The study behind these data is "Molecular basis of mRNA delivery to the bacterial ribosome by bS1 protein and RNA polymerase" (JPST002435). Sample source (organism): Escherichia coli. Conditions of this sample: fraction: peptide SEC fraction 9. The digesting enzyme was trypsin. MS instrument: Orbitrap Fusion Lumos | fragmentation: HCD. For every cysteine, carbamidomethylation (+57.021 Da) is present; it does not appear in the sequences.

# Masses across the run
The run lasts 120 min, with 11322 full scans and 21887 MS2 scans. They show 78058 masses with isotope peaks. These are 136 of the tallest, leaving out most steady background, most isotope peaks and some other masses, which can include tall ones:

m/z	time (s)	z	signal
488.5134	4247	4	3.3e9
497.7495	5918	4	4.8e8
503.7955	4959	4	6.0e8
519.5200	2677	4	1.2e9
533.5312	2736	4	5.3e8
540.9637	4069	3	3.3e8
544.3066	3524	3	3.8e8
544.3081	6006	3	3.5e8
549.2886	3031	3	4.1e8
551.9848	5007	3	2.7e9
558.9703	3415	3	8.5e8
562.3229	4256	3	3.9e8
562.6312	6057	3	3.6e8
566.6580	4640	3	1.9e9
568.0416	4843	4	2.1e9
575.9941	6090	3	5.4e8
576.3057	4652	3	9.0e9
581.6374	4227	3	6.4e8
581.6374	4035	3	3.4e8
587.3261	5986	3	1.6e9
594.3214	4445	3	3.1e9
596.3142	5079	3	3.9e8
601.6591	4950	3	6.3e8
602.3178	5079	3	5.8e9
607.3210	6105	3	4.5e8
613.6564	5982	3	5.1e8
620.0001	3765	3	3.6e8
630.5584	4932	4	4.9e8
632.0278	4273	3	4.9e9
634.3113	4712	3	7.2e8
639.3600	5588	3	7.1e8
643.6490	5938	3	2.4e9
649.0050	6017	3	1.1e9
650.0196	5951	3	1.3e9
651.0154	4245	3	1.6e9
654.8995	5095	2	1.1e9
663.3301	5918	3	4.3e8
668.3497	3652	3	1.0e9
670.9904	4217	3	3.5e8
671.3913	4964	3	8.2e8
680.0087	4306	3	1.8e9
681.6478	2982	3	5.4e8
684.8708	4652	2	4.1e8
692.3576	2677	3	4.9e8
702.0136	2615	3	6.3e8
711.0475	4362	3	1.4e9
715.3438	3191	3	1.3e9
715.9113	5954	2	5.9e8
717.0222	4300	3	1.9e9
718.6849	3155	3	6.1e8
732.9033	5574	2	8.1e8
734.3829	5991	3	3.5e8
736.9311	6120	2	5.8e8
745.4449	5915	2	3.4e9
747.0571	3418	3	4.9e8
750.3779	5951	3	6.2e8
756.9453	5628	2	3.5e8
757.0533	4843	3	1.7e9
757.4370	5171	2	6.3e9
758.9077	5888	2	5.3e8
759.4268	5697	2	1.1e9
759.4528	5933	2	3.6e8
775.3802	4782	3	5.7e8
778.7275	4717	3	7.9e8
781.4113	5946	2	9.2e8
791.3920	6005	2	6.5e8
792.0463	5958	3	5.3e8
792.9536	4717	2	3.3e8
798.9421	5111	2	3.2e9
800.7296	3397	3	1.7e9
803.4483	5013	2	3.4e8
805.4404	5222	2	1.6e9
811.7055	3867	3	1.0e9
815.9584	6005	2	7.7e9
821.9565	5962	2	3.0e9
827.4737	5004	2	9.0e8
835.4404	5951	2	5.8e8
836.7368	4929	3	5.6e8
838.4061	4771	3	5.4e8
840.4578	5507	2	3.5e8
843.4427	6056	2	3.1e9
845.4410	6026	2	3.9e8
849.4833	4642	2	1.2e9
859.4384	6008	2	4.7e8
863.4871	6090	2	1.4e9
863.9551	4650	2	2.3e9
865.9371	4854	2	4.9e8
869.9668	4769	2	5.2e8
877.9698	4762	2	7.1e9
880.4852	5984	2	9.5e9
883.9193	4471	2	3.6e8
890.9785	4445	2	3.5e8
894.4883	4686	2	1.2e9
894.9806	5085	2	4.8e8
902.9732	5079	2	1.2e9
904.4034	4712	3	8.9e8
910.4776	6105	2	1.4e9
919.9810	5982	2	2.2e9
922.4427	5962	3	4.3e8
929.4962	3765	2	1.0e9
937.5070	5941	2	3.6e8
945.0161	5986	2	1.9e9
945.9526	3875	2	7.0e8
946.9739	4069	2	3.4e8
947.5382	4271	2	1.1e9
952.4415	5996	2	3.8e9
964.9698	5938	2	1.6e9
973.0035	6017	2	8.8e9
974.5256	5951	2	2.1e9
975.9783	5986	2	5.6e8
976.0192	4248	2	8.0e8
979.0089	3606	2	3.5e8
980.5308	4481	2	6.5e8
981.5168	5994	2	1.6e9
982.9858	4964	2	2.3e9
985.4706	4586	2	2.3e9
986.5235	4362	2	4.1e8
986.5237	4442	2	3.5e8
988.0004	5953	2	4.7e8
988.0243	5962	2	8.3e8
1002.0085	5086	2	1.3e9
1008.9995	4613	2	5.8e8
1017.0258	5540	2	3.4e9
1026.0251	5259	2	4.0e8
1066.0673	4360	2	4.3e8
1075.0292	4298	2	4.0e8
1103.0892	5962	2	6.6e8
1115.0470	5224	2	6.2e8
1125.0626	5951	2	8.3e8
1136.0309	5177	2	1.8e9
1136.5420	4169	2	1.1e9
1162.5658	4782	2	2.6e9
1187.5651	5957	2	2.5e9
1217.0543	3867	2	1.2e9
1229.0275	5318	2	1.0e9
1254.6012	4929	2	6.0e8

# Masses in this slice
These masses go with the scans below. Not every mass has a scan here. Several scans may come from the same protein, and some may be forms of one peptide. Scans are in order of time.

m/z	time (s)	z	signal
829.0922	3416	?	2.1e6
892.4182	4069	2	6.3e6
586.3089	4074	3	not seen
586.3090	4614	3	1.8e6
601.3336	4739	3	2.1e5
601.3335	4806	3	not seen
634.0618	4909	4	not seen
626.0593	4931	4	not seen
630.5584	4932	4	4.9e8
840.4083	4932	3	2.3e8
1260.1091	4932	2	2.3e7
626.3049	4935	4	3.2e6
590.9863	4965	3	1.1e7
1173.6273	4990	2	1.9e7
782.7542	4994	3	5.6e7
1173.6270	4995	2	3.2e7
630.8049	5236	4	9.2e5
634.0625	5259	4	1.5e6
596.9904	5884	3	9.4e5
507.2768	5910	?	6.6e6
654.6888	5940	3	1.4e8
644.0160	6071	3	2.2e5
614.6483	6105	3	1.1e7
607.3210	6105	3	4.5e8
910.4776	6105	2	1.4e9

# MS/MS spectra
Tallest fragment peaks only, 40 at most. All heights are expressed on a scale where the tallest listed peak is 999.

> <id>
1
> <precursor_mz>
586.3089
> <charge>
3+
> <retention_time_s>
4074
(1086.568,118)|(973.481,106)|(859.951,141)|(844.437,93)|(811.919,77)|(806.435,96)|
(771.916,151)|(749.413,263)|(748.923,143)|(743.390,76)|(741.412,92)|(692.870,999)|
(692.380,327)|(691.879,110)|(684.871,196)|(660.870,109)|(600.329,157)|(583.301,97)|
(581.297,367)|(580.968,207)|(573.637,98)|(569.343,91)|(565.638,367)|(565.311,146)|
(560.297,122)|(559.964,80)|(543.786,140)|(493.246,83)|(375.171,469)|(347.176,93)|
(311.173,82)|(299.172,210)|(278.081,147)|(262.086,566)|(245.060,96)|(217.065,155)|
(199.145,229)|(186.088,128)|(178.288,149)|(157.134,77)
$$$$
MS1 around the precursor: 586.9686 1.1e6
Leading candidate: no confident match

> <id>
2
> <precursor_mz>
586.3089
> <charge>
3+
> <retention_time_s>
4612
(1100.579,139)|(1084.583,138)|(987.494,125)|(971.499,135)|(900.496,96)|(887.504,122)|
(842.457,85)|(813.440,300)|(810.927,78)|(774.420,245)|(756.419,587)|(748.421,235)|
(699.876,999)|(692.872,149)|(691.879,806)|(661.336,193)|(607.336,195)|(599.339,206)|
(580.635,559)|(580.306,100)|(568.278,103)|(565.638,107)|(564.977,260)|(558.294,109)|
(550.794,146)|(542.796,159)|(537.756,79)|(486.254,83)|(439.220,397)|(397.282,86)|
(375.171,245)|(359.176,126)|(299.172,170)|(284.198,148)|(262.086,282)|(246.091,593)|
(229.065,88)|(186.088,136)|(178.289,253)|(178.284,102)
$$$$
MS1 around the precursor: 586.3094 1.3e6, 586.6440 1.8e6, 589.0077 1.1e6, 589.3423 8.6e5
Leading candidate: MNIGQILE[+14.0157]THLGM[+15.9949]AAK (prob. 0.35)
Peak identities:
int. GQ 186.09
b2-17 229.07
b2 246.09
int. IGQ 299.17
b3 359.18
y10^2 550.79
parent-64^3 564.98
parent-18^3 580.31
parent-17^3 580.64
y11^2 607.34
y13^2 699.88
y14^2 756.42
y15^2 813.44
y9 987.49
y10 1100.58

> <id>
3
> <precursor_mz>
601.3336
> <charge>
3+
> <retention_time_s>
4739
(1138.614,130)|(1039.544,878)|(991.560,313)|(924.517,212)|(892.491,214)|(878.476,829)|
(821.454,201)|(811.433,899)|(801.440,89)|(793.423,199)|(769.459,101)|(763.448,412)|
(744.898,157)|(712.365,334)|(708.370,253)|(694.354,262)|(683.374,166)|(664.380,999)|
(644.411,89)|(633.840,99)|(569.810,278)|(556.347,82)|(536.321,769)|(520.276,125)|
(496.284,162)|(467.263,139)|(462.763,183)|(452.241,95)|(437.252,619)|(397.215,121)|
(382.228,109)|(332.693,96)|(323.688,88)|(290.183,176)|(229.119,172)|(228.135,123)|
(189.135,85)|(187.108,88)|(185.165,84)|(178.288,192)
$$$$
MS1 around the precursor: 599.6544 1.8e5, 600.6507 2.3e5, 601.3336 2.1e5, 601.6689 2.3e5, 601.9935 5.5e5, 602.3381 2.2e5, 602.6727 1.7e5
Leading candidate: VPNGVSGTVIDVQVFTR[+14.0157] (prob. 0.85)
Peak identities:
int. VS 187.11
y1 189.14
int. VQ 228.14
int. ID 229.12
y2 290.18
y5-18^2 323.69
y5^2 332.69
y6^2 382.23
y3 437.25
b5 467.26
y8^2 496.28
y4 536.32
y5 664.38
b8-18 694.35
b8 712.37
y6 763.45
b9-18 793.42
b9 811.43
y7 878.48
b10 924.52
y8 991.56
b11 1039.54
b12 1138.61

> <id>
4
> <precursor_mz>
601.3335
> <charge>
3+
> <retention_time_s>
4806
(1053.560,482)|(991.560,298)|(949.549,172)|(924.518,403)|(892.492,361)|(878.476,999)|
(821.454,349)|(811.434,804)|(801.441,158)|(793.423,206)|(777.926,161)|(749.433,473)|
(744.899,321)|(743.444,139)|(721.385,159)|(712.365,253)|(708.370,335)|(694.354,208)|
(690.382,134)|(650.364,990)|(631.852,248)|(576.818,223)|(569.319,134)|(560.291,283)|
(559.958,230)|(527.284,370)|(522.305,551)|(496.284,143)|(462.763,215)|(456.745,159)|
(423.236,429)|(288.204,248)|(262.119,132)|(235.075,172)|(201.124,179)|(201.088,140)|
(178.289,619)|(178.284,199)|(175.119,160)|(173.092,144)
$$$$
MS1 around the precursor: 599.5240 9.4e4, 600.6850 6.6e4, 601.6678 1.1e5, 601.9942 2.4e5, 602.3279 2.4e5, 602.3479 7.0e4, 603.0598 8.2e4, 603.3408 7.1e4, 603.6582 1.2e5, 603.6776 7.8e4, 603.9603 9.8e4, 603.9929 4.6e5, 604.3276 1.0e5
Leading candidate: unknown

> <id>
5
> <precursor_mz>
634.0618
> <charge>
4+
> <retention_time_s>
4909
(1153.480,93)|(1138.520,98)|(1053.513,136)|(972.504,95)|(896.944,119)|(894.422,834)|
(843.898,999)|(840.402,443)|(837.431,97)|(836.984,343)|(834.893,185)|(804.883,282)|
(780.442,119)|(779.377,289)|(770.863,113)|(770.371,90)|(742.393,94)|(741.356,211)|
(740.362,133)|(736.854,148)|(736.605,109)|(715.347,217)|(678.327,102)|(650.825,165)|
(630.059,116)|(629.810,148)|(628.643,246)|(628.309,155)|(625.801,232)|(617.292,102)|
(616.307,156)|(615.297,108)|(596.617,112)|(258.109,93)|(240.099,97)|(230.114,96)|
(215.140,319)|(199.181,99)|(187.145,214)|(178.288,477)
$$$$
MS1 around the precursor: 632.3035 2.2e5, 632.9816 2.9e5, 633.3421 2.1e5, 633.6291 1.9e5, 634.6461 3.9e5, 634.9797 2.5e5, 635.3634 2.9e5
Leading candidate: QNQLEQLAEQYDELKHE[+14.0157]FEK (prob. 0.10) / QNQLEQLAEQYDE[+14.0157]LKHEFEK (prob. 0.10) / QNQLEQLAEQYDELKHEFE[+14.0157]K (prob. 0.10)
Peak identities, assuming the first:
parent-17^4 629.81
parent-17^4 isotope 630.06
y11^2 740.36
b6 741.36
y12^2 804.88
y13^2 840.40
y14^2 896.94

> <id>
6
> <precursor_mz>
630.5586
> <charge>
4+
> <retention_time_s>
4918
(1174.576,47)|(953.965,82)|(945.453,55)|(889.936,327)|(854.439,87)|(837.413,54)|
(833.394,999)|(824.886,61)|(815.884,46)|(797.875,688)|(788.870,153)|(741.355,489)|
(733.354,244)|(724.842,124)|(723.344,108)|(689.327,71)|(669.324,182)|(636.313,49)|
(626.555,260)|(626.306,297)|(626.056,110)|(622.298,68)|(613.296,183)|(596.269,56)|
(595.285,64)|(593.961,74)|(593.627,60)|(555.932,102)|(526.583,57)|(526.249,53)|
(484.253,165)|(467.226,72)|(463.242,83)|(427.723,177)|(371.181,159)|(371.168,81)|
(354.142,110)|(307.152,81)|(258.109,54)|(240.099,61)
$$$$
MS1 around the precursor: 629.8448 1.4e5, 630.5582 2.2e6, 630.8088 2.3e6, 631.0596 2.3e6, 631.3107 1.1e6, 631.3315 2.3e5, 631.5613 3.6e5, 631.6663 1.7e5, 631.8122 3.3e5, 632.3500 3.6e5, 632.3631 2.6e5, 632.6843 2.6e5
Leading candidate: QNQLEQLAEQYDELKHEFEK (prob. 0.99)
Peak identities:
int. EQ-18 240.10
int. EQ 258.11
b3-17 354.14
b3 371.17
b4-17 467.23
b4 484.25
y13^3 555.93
y14^3 593.63
y14^3 isotope 593.96
b5-18 595.29
b5-17 596.27
b5 613.30
parent-18^4 626.06
parent-17^4 626.31
parent-17^4 isotope 626.56
y15^3 636.31
y10^2 669.32
y5 689.33
b6-18 723.34
y11-17^2 724.84
y11^2 733.35
b6 741.36
y12-18^2 788.87
y12^2 797.88
y13-17^2 824.89
y13^2 833.39
b7-17 837.41
b7 854.44
y14^2 889.94
y15-17^2 945.45
y15^2 953.97
y9 1174.58

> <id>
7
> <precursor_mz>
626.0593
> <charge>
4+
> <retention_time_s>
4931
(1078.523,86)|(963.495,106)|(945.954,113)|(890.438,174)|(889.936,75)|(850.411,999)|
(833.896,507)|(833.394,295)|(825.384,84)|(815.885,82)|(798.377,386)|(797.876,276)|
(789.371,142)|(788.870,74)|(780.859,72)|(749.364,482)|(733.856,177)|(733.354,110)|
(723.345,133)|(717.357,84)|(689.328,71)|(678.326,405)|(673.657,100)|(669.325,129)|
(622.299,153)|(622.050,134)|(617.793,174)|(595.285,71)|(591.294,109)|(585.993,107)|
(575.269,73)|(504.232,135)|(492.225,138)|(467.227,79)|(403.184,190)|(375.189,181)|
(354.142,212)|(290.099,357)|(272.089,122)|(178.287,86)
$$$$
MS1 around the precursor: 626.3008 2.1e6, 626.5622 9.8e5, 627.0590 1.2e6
Leading candidate: QNQLE[-18.0106]QLAEQYDELKHEFEK (prob. 0.40)
Peak identities:
b3-17 354.14
b4-17 467.23
b5 595.29
y10^2 669.33
y5 689.33
b6 723.35
y11^2 733.35
y11^2 isotope 733.86
y12-18^2 788.87
y12^2 797.88
y12^2 isotope 798.38
y13^2 833.39
y13^2 isotope 833.90
y14^2 889.94
b8-17 890.44

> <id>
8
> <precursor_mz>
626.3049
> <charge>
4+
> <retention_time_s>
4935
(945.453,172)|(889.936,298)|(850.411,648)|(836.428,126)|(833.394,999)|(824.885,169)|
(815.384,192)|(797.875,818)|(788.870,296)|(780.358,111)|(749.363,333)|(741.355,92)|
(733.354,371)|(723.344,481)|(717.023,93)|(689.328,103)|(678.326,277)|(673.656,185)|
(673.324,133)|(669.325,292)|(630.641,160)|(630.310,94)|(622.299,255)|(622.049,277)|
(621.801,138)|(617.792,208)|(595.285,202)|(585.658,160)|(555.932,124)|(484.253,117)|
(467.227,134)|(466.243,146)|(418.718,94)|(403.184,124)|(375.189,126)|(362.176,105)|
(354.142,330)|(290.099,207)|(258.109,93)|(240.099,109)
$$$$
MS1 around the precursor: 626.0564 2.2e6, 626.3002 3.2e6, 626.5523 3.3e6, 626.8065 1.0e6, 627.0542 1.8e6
Relative to scan 6, the neutral mass is about 17.01 Da lighter. Shared peaks include scan 6's y5, y10^2, y11^2, y12^2, y13^2, y13^3 and y14^2. Shifted by that mass: scan 6's b4 to 467.23.
Leading candidate: [-17.0265]-QNQLEQLAEQYDELKHEFEK (prob. 0.90)
Peak identities:
int. EQ-18 240.10
int. EQ 258.11
b3 354.14
b4 467.23
y13^3 555.93
parent-18^4 621.80
parent-17^4 622.05
parent-17^4 isotope 622.30
y10^2 669.33
y5 689.33
y17^3 717.02
y11^2 733.35
y12-18^2 788.87
y12^2 797.88
y13-17^2 824.89
y13^2 833.39
y14^2 889.94
y15-17^2 945.45

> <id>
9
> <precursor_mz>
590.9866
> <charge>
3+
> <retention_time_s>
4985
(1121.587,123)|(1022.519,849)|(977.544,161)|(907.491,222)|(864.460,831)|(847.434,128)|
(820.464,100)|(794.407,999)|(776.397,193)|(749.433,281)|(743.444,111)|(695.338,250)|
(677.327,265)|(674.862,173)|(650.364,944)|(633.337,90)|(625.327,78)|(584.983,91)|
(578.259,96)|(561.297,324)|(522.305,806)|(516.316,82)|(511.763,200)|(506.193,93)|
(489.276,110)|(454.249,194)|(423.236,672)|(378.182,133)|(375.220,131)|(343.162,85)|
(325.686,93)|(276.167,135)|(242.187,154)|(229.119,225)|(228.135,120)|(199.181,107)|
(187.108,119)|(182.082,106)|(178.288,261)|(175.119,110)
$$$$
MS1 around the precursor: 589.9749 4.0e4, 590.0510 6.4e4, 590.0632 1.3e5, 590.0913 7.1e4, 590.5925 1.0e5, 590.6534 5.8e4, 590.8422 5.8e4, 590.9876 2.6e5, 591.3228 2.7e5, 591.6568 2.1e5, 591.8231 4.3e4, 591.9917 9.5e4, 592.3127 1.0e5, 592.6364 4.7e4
Leading candidate: VPN[-17.0265]GVSGTVIDVQVFTR (prob. 0.65)
Peak identities:
y1 175.12
int. VS 187.11
int. VQ 228.14
int. ID 229.12
y2 276.17
y5^2 325.69
int. DVQ 343.16
y6^2 375.22
y3 423.24
y8^2 489.28
y4 522.31
parent-18^3 584.98
y5-17 633.34
y5 650.36
b8-18 677.33
b8 695.34
y6 749.43
b9-18 776.40
b9 794.41
y7-17 847.43
y7 864.46
b10 907.49
y8 977.54
b11 1022.52
b12 1121.59

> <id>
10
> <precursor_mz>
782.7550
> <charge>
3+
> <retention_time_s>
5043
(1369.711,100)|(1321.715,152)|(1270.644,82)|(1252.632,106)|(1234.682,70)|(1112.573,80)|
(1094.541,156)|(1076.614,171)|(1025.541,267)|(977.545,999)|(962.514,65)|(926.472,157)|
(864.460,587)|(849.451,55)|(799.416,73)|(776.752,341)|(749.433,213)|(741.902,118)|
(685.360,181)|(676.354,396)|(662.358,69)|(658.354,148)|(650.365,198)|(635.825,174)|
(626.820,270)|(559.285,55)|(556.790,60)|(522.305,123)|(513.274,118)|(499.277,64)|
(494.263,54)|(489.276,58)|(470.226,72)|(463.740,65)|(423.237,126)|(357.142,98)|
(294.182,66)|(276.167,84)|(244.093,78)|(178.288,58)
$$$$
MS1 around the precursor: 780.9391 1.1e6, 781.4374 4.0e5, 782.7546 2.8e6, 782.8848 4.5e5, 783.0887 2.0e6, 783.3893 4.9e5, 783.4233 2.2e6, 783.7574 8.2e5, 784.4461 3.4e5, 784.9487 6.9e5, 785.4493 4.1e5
Leading candidate: DSSLRVPNGVSGTVIDVQVFTR (prob. 0.99)
Peak identities:
y2 276.17
y3 423.24
b9^2 463.74
y8^2 489.28
b10^2 513.27
y4 522.31
b11^2 556.79
b5 559.29
b13-18^2 626.82
b13^2 635.83
y5 650.37
b6 658.35
b14-18^2 676.35
b14^2 685.36
b15^2 741.90
y6 749.43
parent-18^3 776.75
b16^2 799.42
y7 864.46
b9 926.47
b19^2 962.51
y8 977.55
b10 1025.54
y9 1076.61
b11 1112.57
y11 1234.68
b13-18 1252.63
b13 1270.64
y12 1321.72
b14 1369.71

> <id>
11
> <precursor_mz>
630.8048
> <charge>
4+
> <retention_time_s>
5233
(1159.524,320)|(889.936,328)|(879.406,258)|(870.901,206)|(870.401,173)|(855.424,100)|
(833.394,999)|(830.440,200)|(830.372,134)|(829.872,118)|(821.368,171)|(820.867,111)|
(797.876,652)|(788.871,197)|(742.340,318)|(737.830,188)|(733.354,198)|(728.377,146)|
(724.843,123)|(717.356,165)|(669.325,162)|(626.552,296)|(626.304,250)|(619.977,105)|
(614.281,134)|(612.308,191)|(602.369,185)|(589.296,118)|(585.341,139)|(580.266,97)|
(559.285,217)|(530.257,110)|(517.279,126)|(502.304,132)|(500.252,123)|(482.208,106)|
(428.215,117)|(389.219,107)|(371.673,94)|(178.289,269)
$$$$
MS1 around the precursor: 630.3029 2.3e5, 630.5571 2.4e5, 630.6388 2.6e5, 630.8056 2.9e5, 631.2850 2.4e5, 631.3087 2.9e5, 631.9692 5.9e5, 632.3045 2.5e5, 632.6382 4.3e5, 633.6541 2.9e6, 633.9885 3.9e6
Against scan 6, this peptide measures about 0.98 Da heavier. The peaks in common include that scan's y10^2, y11^2, y12^2, y13^2 and y14^2. Moved by the same mass: that scan's b5 to 614.28, b6 to 742.34, b7 to 855.42.
Leading candidate: QN[+0.9840]QLEQLAEQYDELKHEFEK (prob. 0.55) / QNQ[+0.9840]LEQLAEQYDELKHEFEK (prob. 0.20) / Q[+0.9840]NQLEQLAEQYDELKHEFEK (prob. 0.10)
Peak identities, assuming the first:
b5 614.28
parent-18^4 626.30
parent-17^4 626.55
y10^2 669.33
y11-17^2 724.84
y11^2 733.35
b6 742.34
y12-18^2 788.87
y12^2 797.88
y13^2 833.39
b7 855.42
y14^2 889.94

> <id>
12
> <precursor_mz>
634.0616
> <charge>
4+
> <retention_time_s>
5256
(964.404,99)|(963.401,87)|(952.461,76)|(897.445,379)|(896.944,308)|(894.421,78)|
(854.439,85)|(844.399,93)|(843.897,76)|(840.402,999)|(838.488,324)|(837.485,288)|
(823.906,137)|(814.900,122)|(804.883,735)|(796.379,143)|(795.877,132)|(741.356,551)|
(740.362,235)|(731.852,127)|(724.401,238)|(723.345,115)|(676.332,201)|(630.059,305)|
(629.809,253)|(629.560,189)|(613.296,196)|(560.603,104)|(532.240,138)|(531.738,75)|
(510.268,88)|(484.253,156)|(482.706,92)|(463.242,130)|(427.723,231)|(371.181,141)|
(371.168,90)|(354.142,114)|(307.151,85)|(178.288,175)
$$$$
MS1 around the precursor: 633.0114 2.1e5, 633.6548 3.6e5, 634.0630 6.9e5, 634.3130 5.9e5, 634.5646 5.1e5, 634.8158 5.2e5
Leading candidate: QNQLEQLAEQYDELKHE[+14.0157]FEK (prob. 0.10) / QNQLEQLAEQYDE[+14.0157]LKHEFEK (prob. 0.10) / QNQLEQLAEQYDELKHEFE[+14.0157]K (prob. 0.10)
Peak identities, assuming the first:
b3-17 354.14
b3 371.17
b4 484.25
y13^3 560.60
b5 613.30
parent-18^4 629.56
parent-17^4 629.81
parent-17^4 isotope 630.06
y10^2 676.33
b6-18 723.35
y11-17^2 731.85
y11^2 740.36
b6 741.36
y12-18^2 795.88
b19^3 796.38
y12^2 804.88
y13^2 840.40
b7 854.44
y14^2 896.94
y14^2 isotope 897.45
y15-17^2 952.46

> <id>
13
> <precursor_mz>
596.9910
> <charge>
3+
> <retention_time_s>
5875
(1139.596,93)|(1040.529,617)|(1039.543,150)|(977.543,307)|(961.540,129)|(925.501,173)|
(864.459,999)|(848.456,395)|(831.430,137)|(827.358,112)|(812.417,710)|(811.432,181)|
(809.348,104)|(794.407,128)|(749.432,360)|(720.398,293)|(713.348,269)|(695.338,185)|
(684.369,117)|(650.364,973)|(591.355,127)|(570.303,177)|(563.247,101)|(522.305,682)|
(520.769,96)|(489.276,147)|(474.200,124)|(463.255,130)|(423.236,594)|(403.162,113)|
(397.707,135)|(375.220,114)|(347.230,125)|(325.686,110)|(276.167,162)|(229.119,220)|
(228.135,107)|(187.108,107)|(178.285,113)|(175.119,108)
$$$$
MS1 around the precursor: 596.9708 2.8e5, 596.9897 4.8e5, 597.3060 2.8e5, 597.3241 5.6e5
Relative to scan 10, the neutral mass is about 557.29 Da lighter. Recurring here: scan 10's y2, y3, y4, y5, y6, y7, y8 and y8^2. Moved by the same mass: scan 10's b13 to 713.35 (b8 here), b14 to 812.42 (b9 here).
Leading candidate: VPN[+0.9840]GVSGTVIDVQVFTR (prob. 0.85)
Peak identities:
y1 175.12
int. VS 187.11
int. VQ 228.14
int. ID 229.12
y2 276.17
y5^2 325.69
y6^2 375.22
y3 423.24
y8^2 489.28
y4 522.31
y5 650.36
b8-18 695.34
b8 713.35
y6 749.43
b9-18 794.41
b9 812.42
y7 864.46
b10 925.50
y8 977.54
b11 1040.53
b12 1139.60

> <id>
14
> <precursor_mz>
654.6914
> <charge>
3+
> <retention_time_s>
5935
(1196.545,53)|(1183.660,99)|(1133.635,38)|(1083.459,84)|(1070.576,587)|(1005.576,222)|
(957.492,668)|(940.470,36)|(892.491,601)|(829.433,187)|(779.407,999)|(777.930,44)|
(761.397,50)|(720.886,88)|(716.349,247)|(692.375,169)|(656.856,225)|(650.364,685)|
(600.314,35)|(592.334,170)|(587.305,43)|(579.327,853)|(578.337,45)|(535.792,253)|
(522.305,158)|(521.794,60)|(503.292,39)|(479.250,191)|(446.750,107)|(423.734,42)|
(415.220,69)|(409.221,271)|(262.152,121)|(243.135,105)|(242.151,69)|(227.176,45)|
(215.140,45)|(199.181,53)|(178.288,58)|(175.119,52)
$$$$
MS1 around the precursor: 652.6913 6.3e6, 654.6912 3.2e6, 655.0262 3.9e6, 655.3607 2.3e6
Leading candidate: KDLSE[+14.0157]ELQILEAGLFSR (prob. 0.50) / KD[+14.0157]LSEELQILEAGLFSR (prob. 0.20) / K[+14.0157]DLSEELQILEAGLFSR (prob. 0.10)
Peak identities, assuming the first:
y1 175.12
int. IL-28 199.18
int. EL-28 215.14
int. IL 227.18
int. LQ 242.15
int. EL 243.14
y2 262.15
y3 409.22
b7^2 415.22
y8^2 446.75
b8^2 479.25
y9^2 503.29
y4 522.31
b9^2 535.79
y5 579.33
b5 587.31
b10^2 592.33
y6 650.36
b11^2 656.86
b12^2 692.38
b6 716.35
b13^2 720.89
y7-18 761.40
y7 779.41
b7 829.43
y8 892.49
b8-17 940.47
b8 957.49
y9 1005.58
b9 1070.58
y10 1133.64
b10 1183.66

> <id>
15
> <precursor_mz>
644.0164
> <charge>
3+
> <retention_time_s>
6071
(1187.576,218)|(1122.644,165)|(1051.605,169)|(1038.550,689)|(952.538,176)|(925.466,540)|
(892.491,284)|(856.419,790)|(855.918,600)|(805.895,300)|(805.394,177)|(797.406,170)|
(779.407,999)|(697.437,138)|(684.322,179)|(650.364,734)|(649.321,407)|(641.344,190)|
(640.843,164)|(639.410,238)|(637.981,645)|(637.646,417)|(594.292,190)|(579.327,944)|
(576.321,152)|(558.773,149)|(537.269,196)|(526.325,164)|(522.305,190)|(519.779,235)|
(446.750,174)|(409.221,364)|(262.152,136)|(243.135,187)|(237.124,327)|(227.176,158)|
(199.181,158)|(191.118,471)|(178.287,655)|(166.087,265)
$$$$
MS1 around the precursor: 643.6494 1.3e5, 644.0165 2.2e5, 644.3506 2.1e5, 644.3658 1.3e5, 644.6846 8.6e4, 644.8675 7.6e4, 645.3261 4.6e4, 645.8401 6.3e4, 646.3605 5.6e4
Leading candidate: KD[-18.0106]LSEELQILEAGLFSR (prob. 0.35) / KDLS[-18.0106]EELQILEAGLFSR (prob. 0.25) / KDLSE[-18.0106]ELQILEAGLFSR (prob. 0.20)
Peak identities, assuming the first:
int. IL-28 199.18
int. IL 227.18
int. EL 243.14
y2 262.15
y3 409.22
y8^2 446.75
b9^2 519.78
y4 522.31
b5-18 537.27
b10^2 576.32
y5 579.33
b11^2 640.84
b11^2 isotope 641.34
y6 650.36
b6 684.32
y7 779.41
b7 797.41
y8 892.49
b8 925.47
b9 1038.55

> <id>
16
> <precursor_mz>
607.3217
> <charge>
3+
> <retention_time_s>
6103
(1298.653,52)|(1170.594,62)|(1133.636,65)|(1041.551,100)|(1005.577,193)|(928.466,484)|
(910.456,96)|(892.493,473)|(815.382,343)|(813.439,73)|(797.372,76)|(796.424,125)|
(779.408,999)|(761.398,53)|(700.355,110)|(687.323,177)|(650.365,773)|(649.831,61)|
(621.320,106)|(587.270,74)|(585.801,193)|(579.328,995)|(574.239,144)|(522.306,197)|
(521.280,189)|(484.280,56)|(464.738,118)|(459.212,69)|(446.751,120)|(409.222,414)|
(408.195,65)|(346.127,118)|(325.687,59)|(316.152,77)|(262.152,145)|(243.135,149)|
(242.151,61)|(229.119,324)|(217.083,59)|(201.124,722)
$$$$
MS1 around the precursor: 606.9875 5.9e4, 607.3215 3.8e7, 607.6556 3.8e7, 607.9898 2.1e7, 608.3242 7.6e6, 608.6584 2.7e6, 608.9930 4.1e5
Leading candidate: DLSEELQILEAGLFSR (prob. 0.99)
Peak identities:
a2 201.12
int. SE 217.08
b2 229.12
int. LQ 242.15
int. EL 243.14
y2 262.15
b3 316.15
y6^2 325.69
int. SEE 346.13
y3 409.22
y8^2 446.75
int. LSEE 459.21
int. ELQI 484.28
y4 522.31
b5 574.24
y5 579.33
y6 650.37
b6 687.32
y7-18 761.40
y7 779.41
y14^2 796.42
b7-18 797.37
b7 815.38
y8 892.49
b8-18 910.46
b8 928.47
y9 1005.58
b9 1041.55
y10 1133.64
b10 1170.59
b12 1298.65

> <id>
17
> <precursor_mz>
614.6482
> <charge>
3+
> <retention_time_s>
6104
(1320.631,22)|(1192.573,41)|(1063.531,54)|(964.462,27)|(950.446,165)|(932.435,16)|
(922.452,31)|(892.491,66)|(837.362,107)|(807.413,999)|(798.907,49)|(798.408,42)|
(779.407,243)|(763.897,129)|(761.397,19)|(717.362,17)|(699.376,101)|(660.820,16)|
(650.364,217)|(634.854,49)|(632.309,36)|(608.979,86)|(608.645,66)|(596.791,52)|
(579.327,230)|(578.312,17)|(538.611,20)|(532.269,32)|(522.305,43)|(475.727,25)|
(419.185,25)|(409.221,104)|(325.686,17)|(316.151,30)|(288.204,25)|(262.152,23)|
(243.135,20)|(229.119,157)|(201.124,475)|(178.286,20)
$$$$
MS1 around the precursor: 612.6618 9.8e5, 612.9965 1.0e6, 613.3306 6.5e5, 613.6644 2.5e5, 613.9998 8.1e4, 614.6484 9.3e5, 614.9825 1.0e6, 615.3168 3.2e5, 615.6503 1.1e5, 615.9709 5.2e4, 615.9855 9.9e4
Leading candidate: unassigned

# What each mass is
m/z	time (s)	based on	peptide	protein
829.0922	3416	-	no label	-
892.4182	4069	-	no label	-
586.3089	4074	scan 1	no label	-
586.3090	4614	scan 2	MNIGQILE[+14.0157]THLGM[+15.9949]AAK (only a guess)	rpoB, if the peptide is right
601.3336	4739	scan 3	VPNGVSGTVIDVQVFTR[+14.0157]	rpoB
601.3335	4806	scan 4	no label	-
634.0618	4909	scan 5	QNQLEQLAEQYDELKHE[+14.0157]FEK (only a guess)	rpoB, if the peptide is right
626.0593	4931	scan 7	QNQLE[-18.0106]QLAEQYDELKHEFEK (only a guess)	rpoB, if the peptide is right
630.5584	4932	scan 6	QNQLEQLAEQYDELKHEFEK	rpoB
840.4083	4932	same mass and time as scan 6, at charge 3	QNQLEQLAEQYDELKHEFEK	rpoB
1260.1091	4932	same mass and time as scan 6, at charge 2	QNQLEQLAEQYDELKHEFEK	rpoB
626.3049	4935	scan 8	[-17.0265]-QNQLEQLAEQYDELKHEFEK	rpoB
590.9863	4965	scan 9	VPN[-17.0265]GVSGTVIDVQVFTR (uncertain)	rpoB, if the peptide is right
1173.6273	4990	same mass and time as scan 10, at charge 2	DSSLRVPNGVSGTVIDVQVFTR	rpoB
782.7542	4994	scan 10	DSSLRVPNGVSGTVIDVQVFTR	rpoB
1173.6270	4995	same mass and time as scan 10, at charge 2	DSSLRVPNGVSGTVIDVQVFTR	rpoB
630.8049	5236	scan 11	QN[+0.9840]QLEQLAEQYDELKHEFEK (site uncertain)	rpoB
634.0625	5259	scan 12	QNQLEQLAEQYDELKHE[+14.0157]FEK (only a guess)	rpoB, if the peptide is right
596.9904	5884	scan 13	VPN[+0.9840]GVSGTVIDVQVFTR	rpoB
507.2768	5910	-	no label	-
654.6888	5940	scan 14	KDLSE[+14.0157]ELQILEAGLFSR (site uncertain)	rpoB
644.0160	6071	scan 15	KD[-18.0106]LSEELQILEAGLFSR (site uncertain)	rpoB
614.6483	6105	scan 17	no label	-
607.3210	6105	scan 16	DLSEELQILEAGLFSR	rpoB
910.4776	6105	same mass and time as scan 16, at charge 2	DLSEELQILEAGLFSR	rpoB

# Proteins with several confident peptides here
- Scans 3, 6, 8, 10, 11, 13, 14, 15 and 16: 5 peptides of DNA-directed RNA polymerase subunit beta (rpoB, P0A8V4). These scans cover residues 915-936, 958-974 and 1008-1027 of its 1342 residues. Scans 2, 5, 7, 9 and 12 may belong here too.